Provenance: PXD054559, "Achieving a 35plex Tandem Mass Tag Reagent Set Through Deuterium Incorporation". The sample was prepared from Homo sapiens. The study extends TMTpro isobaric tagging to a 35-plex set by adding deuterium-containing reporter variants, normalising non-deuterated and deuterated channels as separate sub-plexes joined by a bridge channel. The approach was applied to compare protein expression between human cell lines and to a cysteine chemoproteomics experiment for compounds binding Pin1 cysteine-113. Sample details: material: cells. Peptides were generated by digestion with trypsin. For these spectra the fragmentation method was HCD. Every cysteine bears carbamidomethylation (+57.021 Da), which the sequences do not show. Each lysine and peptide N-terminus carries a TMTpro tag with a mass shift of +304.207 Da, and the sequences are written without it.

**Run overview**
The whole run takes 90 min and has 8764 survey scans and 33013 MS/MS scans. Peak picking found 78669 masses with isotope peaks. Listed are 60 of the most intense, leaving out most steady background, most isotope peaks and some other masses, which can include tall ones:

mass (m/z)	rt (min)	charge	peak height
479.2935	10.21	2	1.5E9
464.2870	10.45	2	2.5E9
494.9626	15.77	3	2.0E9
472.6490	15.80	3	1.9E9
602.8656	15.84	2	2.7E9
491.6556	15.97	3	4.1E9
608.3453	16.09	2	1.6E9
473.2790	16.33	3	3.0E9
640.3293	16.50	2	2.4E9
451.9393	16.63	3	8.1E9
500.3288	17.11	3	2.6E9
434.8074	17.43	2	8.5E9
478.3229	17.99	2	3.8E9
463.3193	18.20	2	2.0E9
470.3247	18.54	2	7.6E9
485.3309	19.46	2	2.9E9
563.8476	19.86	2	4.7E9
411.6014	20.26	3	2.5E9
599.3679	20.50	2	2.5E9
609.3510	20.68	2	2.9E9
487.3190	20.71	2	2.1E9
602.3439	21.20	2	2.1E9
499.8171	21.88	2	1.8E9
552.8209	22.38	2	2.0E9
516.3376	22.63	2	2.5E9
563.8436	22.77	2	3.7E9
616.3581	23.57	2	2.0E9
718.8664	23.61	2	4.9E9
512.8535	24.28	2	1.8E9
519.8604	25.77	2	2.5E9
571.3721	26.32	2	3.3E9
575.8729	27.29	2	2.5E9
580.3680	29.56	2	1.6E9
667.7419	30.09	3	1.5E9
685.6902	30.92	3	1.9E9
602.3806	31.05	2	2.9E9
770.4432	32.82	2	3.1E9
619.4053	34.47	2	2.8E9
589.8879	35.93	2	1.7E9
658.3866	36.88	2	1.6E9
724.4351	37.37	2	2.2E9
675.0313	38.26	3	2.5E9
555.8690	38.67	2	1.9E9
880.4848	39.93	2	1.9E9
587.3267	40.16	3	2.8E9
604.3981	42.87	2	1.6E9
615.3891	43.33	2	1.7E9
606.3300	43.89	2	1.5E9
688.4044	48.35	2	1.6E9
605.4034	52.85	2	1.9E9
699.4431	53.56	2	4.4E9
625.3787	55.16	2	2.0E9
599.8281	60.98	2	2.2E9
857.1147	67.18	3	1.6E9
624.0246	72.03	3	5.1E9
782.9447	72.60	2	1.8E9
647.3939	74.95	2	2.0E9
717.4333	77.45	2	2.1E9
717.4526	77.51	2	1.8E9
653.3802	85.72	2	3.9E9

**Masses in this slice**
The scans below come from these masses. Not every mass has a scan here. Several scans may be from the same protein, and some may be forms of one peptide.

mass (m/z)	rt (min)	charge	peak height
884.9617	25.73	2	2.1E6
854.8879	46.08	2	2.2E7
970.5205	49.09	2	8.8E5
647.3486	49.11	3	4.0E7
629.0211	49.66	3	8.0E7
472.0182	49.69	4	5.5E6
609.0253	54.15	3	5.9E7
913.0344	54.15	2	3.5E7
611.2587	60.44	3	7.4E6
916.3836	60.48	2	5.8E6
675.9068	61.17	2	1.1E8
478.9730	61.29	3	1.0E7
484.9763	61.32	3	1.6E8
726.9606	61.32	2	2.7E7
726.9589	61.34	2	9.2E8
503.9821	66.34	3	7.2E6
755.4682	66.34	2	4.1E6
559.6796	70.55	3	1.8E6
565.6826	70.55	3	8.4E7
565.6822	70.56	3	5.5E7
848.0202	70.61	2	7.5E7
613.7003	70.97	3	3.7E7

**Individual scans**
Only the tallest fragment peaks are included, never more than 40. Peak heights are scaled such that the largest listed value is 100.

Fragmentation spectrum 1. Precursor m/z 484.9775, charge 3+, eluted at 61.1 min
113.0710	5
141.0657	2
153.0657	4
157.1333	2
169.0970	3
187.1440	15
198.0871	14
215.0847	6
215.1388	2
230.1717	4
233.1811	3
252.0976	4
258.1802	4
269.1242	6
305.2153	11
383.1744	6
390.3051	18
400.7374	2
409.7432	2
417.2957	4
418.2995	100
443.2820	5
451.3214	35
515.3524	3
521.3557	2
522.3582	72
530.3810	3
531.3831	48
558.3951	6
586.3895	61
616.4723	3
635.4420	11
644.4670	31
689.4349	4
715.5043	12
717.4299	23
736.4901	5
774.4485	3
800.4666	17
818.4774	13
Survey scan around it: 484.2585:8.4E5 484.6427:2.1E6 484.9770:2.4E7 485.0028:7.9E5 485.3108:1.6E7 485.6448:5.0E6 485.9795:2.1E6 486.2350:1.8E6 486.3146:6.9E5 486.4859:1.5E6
Identified fragments: 451.3214 y1 | 522.3582 y2 | 635.4420 y3 | 736.4901 y4 | 418.2995 b1 | 515.3524 b2 | 586.3895 b3 | 717.4299 b4 | 818.4774 b5 | 800.4666 b5-H2O | 390.3051 a1 | 558.3951 a3 | 689.4349 a4 | 169.0970 internal PA | 187.1440 internal TI-CO | 215.1388 internal TI | 305.2153 intact tag
Best hit: IPAMTIAK
Assignment confidence: 0.99
Runners-up: none found

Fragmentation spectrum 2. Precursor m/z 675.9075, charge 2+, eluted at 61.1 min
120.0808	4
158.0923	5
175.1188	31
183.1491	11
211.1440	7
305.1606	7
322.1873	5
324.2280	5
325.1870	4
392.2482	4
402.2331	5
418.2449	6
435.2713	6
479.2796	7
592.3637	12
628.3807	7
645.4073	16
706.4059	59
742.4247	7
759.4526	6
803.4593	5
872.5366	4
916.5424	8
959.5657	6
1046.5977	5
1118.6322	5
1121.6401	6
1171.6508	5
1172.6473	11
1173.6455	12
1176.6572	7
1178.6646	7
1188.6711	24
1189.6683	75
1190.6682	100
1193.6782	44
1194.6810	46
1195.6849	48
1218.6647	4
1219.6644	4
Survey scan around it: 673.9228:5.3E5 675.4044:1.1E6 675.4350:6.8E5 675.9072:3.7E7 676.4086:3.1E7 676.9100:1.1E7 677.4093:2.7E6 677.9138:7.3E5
Identified fragments: 175.1188 y1 | 322.1873 y2 | 435.2713 y3 | 645.4073 y5 | 759.4526 y6 | 872.5366 y7 | 959.5657 y8 | 392.2482 b1 | 479.2796 b2 | 592.3637 b3 | 706.4059 b4 | 803.4593 b5 | 916.5424 b6 | 158.0923 y1-NH3 | 305.1606 y2-NH3 | 418.2449 y3-NH3 | 628.3807 y5-NH3 | 742.4247 y6-NH3 | 324.2280 internal PIL | 325.1870 internal LNP | 120.0808 imm(F)
Best hit: SSLNPILFR
Assignment confidence: 0.99
Runners-up: none found

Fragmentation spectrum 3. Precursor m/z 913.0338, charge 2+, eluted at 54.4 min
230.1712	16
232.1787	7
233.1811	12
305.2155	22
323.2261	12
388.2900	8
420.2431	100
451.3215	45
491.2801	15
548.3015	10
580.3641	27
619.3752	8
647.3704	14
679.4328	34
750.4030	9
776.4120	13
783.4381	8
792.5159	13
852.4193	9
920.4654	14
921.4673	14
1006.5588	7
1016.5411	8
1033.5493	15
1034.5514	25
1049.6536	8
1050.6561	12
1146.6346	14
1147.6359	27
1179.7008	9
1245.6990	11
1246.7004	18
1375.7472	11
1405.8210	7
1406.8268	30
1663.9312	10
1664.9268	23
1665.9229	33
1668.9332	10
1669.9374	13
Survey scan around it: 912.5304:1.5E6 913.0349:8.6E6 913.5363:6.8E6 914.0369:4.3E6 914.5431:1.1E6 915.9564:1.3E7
Identified fragments: 451.3215 y1 | 580.3641 y2 | 679.4328 y3 | 792.5159 y4 | 1049.6536 y7 | 1405.8210 y11 | 420.2431 b1 | 491.2801 b2 | 548.3015 b3 | 647.3704 b4 | 776.4120 b5 | 920.4654 b7 | 1033.5493 b8 | 1146.6346 b9 | 1245.6990 b10 | 619.3752 a4 | 305.2155 intact tag | 921.4673 b7 13C
Best hit: N[Deamidated]AGVEGSLIVEK
Assignment confidence: 0.99
Runners-up: none found

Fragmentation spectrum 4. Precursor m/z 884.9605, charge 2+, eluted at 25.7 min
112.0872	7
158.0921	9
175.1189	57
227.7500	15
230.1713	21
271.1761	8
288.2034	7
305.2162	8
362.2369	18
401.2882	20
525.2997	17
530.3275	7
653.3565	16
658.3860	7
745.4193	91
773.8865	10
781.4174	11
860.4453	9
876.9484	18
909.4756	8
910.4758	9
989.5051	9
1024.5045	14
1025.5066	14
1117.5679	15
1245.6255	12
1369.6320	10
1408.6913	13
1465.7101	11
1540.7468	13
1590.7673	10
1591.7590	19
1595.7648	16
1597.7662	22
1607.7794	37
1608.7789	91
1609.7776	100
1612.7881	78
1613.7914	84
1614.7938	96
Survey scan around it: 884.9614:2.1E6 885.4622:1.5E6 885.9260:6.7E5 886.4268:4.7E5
Identified fragments: 175.1189 y1 | 288.2034 y2 | 401.2882 y3 | 530.3275 y4 | 658.3860 y5 | 745.4193 y6 | 860.4453 y7 | 362.2369 b1 | 525.2997 b2 | 653.3565 b3 | 781.4174 b4 | 909.4756 b5 | 1024.5045 b6 | 158.0921 y1-NH3 | 271.1761 y2-NH3 | 112.0872 imm(R-NH3) | 305.2162 intact tag | 910.4758 b5 13C | 1025.5066 b6 13C
Best hit: GYQQQDSQELLR
Assignment confidence: 0.99
Runners-up: none found

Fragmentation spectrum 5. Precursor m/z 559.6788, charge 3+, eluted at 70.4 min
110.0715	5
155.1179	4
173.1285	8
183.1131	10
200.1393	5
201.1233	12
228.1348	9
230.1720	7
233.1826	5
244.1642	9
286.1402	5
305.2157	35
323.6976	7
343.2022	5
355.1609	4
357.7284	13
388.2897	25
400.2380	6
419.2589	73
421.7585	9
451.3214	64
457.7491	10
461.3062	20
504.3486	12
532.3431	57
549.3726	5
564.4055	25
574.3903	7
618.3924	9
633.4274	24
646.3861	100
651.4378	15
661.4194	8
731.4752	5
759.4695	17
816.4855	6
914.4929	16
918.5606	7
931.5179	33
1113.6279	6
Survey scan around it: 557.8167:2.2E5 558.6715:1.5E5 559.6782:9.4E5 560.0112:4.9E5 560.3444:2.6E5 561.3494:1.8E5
Identified fragments: 451.3214 y1 | 564.4055 y2 | 633.4274 y3 | 918.5606 y6 | 419.2589 b1 | 532.3431 b2 | 646.3861 b3 | 759.4695 b4 | 816.4855 b5 | 931.5179 b6 | 1113.6279 b8 | 914.4929 b6-NH3 | 504.3486 a2 | 618.3924 a3 | 731.4752 a4 | 155.1179 internal IS[Dehydrated]-CO | 183.1131 internal IS[Dehydrated] | 200.1393 internal IN-CO | 228.1348 internal IN | 286.1402 internal IGD | 355.1609 internal GDIS[Dehydrated] | 305.2157 intact tag
Best hit: NINIGDIS[Dehydrated]IK
Assignment confidence: 0.85
Runners-up: none found

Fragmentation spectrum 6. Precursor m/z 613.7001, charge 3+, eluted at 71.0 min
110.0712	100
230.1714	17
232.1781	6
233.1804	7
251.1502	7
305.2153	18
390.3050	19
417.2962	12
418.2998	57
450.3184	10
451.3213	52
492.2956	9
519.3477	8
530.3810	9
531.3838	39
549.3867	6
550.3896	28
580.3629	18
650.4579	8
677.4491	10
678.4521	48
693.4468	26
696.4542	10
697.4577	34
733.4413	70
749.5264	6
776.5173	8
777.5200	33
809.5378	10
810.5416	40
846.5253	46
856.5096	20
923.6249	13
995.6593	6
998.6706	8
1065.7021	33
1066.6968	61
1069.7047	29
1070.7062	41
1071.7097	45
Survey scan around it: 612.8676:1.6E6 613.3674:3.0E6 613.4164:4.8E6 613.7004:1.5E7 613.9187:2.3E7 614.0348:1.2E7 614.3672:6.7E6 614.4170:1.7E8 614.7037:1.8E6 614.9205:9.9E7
Identified fragments: 451.3213 y1 | 580.3629 y2 | 693.4468 y3 | 856.5096 y4 | 418.2998 b1 | 519.3477 b2 | 733.4413 b4 | 846.5253 b5 | 492.2956 b6 2+ | 390.3050 a1 | 251.1502 internal LH | 110.0712 imm(H) | 305.2153 intact tag
Best hit: LTVDLHYLEK
Assignment confidence: 0.99
Runners-up: none found

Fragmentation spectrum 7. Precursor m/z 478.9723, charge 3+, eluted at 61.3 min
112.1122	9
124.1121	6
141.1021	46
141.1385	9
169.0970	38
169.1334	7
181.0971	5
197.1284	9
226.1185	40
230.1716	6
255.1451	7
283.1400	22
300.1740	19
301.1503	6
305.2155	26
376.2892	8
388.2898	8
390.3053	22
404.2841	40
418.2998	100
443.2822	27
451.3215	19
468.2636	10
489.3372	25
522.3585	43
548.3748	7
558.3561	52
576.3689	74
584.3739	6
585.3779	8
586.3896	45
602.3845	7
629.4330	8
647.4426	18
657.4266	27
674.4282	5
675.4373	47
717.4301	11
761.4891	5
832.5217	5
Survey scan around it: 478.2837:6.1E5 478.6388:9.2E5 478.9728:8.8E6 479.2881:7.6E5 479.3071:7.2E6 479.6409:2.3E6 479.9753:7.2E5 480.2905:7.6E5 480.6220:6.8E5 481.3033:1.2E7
Relative to scan 1, the neutral mass is about 18.02 Da lighter. The peaks in common include that scan's b1, b3, b4, y1 and y2.
Identified fragments: 451.3215 y1 | 522.3585 y2 | 418.2998 b1 | 586.3896 b3 | 717.4301 b4 | 390.3053 a1 | 305.2155 intact tag
Best hit: IPAMT[Dehydrated]IAK
Assignment confidence: 0.85
Runners-up: none found

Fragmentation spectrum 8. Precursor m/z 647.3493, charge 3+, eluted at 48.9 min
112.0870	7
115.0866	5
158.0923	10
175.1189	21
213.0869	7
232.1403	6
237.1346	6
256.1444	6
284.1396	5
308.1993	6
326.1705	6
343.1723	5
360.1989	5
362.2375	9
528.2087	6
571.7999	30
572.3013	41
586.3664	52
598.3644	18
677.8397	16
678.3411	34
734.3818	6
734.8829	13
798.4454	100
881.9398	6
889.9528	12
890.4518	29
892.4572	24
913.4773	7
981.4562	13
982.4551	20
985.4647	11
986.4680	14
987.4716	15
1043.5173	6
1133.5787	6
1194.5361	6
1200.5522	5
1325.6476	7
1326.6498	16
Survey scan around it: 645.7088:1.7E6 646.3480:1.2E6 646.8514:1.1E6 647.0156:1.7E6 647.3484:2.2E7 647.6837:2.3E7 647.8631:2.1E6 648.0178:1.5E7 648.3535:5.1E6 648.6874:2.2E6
Identified fragments: 175.1189 y1 | 232.1403 y2 | 360.1989 y3 | 586.3664 y5 | 798.4454 y7 | 913.4773 y8 | 1325.6476 y11 | 362.2375 b1 | 308.1993 b3 2+ | 571.7999 b7 2+ | 677.8397 b9 2+ | 734.3818 b10 2+ | 158.0923 y1-NH3 | 343.1723 y3-NH3 | 598.3644 b3-NH3 | 213.0869 internal DP | 256.1444 internal PW-CO | 284.1396 internal PW | 326.1705 internal PDL | 528.2087 internal PWED | 112.0870 imm(R-NH3) | 572.3013 b7 2+ 13C
Best hit: GPRPWEDPDLLQGR
Assignment confidence: 0.99
Runners-up: none found

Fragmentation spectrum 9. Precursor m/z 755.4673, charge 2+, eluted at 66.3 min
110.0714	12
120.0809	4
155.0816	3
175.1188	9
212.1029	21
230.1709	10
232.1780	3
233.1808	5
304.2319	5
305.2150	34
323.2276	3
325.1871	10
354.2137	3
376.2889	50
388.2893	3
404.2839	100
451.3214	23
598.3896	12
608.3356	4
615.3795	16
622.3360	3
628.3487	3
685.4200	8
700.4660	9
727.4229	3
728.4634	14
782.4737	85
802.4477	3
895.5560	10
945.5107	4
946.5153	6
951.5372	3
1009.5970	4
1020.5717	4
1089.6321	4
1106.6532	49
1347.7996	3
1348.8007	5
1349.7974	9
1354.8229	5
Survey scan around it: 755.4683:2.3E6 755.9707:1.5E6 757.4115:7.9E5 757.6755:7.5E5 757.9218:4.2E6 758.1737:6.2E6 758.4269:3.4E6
Identified fragments: 451.3214 y1 | 598.3896 y2 | 685.4200 y3 | 782.4737 y4 | 895.5560 y5 | 1009.5970 y6 | 1106.6532 y7 | 404.2839 b1 | 615.3795 b3 | 728.4634 b4 | 1089.6321 y7-NH3 | 376.2889 a1 | 700.4660 a4 | 212.1029 internal PN | 325.1871 internal PNL | 120.0809 imm(F) | 305.2150 intact tag
Best hit: VPNLPSFK
Assignment confidence: 0.99
Runners-up: none found

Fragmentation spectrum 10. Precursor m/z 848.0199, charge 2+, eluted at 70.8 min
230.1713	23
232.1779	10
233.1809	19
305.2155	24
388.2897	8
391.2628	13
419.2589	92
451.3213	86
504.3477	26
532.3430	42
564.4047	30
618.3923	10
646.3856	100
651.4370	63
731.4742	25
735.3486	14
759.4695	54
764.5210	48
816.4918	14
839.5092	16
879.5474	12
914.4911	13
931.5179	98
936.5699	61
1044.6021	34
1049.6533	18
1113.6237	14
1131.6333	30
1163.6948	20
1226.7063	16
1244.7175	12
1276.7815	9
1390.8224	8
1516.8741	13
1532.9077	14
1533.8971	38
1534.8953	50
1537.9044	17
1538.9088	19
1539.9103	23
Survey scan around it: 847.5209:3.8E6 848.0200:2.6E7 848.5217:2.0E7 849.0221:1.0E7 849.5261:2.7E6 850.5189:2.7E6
Relative to scan 5, the neutral mass is about 18.01 Da heavier. Shared peaks include scan 5's b1, b2, b3, b4, b5, b6, y1 and y2. Shifted by that mass: that scan's b8 to 1131.6333, y3 to 651.4370, y6 to 936.5699.
Identified fragments: 451.3213 y1 | 564.4047 y2 | 651.4370 y3 | 764.5210 y4 | 879.5474 y5 | 936.5699 y6 | 1049.6533 y7 | 1163.6948 y8 | 1276.7815 y9 | 419.2589 b1 | 532.3430 b2 | 646.3856 b3 | 759.4695 b4 | 816.4918 b5 | 931.5179 b6 | 1044.6021 b7 | 1131.6333 b8 | 1244.7175 b9 | 914.4911 b6-NH3 | 1113.6237 b8-H2O | 1226.7063 b9-H2O | 391.2628 a1 | 504.3477 a2 | 618.3923 a3 | 731.4742 a4 | 839.5092 p-NH3 2+ | 305.2155 intact tag
Best hit: NINIGDISIK
Assignment confidence: 0.99
Runners-up: none found

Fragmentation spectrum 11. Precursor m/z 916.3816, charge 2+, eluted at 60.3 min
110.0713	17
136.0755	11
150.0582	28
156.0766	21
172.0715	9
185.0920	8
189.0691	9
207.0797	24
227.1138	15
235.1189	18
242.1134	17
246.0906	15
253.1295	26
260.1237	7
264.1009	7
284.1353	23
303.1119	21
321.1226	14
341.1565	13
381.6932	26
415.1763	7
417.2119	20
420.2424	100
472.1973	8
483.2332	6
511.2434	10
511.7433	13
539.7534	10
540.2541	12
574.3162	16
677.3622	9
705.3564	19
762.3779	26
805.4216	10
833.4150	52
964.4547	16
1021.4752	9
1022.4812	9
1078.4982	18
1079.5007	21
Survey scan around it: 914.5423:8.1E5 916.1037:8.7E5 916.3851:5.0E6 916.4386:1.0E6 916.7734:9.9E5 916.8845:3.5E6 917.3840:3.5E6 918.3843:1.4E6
Identified fragments: 150.0582 y1 | 207.0797 y2 | 264.1009 y3 | 321.1226 y4 | 420.2424 b1 | 574.3162 b3 | 705.3564 b4 | 762.3779 b5 | 833.4150 b6 | 964.4547 b7 | 1021.4752 b8 | 1078.4982 b9 | 189.0691 y2-H2O | 246.0906 y3-H2O | 303.1119 y4-H2O | 677.3622 a4 | 805.4216 a6 | 172.0715 internal GGG | 1022.4812 b8 13C | 1079.5007 b9 13C
Best hit: DPGMGAMGGMGGGMGGGM
Assignment confidence: 0.99
Runners-up: none found

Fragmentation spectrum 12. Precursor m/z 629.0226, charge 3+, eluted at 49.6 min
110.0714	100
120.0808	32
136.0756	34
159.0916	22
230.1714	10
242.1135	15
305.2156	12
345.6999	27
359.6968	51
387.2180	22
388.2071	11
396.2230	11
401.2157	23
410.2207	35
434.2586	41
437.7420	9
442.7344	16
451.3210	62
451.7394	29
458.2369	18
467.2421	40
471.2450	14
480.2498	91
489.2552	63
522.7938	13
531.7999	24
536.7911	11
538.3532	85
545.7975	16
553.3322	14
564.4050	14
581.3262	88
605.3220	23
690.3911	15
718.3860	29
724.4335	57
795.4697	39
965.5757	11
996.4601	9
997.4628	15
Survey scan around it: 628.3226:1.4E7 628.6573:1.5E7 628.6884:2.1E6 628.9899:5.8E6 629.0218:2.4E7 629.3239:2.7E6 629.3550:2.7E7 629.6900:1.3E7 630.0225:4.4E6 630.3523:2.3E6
Identified fragments: 451.3210 y1 | 538.3532 y2 | 724.4335 y3 | 795.4697 y4 | 965.5757 y6 | 434.2586 b1 | 581.3262 b2 | 718.3860 b3 | 359.6968 b3 2+ | 410.2207 b4 2+ | 489.2552 b6 2+ | 545.7975 b7 2+ | 401.2157 b4-H2O 2+ | 451.7394 b5-H2O 2+ | 480.2498 b6-H2O 2+ | 536.7911 b7-H2O 2+ | 553.3322 a2 | 690.3911 a3 | 110.0714 imm(H) | 120.0808 imm(F) | 159.0916 imm(W) | 305.2156 intact tag
Best hit: EFHTTGLAWSK
Assignment confidence: 0.99
Runners-up: none found

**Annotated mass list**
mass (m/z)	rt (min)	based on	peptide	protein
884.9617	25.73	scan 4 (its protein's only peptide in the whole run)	GYQQQDSQELLR	USP16 (rests on one peptide)
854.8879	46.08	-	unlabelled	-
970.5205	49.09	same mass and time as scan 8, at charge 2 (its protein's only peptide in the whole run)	GPRPWEDPDLLQGR	COX16 (rests on one peptide)
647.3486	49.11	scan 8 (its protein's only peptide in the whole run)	GPRPWEDPDLLQGR	COX16 (rests on one peptide)
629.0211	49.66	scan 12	EFHTTGLAWSK	CAP1
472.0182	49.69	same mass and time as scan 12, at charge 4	EFHTTGLAWSK	CAP1
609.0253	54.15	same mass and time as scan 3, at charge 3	N[Deamidated]AGVEGSLIVEK	HSPD1
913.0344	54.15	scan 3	N[Deamidated]AGVEGSLIVEK	HSPD1
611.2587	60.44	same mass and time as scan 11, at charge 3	DPGMGAMGGMGGGMGGGM	HSPD1
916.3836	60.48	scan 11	DPGMGAMGGMGGGMGGGM	HSPD1
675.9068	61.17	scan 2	SSLNPILFR	DDOST
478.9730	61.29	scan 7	IPAMT[Dehydrated]IAK	HSPD1
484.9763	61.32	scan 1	IPAMTIAK	HSPD1
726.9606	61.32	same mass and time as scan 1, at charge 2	IPAMTIAK	HSPD1
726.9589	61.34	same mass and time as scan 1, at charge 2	IPAMTIAK	HSPD1
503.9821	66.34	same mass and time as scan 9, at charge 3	VPNLPSFK	AP3S1
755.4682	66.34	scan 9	VPNLPSFK	AP3S1
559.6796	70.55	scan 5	NINIGDIS[Dehydrated]IK	AP3S1
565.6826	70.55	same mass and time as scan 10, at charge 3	NINIGDISIK	AP3S1
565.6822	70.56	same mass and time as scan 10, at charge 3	NINIGDISIK	AP3S1
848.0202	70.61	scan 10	NINIGDISIK	AP3S1
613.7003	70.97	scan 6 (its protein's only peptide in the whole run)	LTVDLHYLEK	HAUS6 (rests on one peptide)

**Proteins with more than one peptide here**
- Scans 1, 3, 7 and 11: 3 peptides of 60 kDa heat shock protein, mitochondrial (HSPD1, P10809). These scans cover residues 474-493 and 555-572 of its 573 residues.
- Scans 5, 9 and 10: 2 peptides of AP-3 complex subunit sigma-1 (AP3S1, Q92572). These scans cover residues 176-193 of its 193 residues.